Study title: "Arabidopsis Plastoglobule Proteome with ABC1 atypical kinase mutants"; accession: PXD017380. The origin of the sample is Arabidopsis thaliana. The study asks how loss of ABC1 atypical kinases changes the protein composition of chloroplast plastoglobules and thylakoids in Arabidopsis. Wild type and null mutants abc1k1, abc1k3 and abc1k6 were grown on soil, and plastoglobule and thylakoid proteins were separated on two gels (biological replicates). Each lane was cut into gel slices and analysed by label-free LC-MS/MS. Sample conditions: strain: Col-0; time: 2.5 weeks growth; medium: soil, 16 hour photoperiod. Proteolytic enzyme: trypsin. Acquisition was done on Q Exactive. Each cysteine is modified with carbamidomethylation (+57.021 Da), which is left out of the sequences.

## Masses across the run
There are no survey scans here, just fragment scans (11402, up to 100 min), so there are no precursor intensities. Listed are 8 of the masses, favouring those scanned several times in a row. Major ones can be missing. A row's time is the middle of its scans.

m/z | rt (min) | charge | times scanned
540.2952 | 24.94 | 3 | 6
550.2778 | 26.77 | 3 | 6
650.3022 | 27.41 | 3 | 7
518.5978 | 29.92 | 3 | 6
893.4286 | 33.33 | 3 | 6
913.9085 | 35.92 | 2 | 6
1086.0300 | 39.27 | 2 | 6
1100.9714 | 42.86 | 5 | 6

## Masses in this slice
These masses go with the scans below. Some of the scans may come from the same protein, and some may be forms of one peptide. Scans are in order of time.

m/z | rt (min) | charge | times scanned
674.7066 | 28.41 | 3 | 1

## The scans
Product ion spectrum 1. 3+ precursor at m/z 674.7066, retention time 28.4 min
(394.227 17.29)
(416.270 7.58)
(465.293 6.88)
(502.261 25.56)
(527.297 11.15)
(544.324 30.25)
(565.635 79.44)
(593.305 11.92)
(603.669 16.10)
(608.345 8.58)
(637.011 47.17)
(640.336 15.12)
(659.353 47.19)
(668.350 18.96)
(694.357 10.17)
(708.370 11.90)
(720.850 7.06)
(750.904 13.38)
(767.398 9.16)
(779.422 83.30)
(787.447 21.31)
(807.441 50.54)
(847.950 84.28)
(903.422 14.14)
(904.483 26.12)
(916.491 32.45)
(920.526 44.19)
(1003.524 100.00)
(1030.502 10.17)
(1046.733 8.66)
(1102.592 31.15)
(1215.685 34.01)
Proposed peptides:
- ITLHGDAVLVSEKDQAAVR, probability 0.99
Protein: Non-canonical heme oxygenase HOZ, chloroplastic (HOZ, Q8LDU1)
What each peak is:
1003.52,y9
847.95,y16^2
779.42,y15^2
565.64,y16^3
807.44,b8
659.35,y6
637.01,y18^3
920.53,b9
1215.69,y11
916.49,y8
1102.59,y10
544.32,y5
502.26,y9^2
787.45,y7
394.23,y7^2
750.90,y14^2
708.37,b7
527.30,y5-NH3
608.35,y11^2

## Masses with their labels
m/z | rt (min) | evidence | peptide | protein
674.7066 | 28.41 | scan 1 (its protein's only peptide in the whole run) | ITLHGDAVLVSEKDQAAVR | HOZ (rests on one peptide)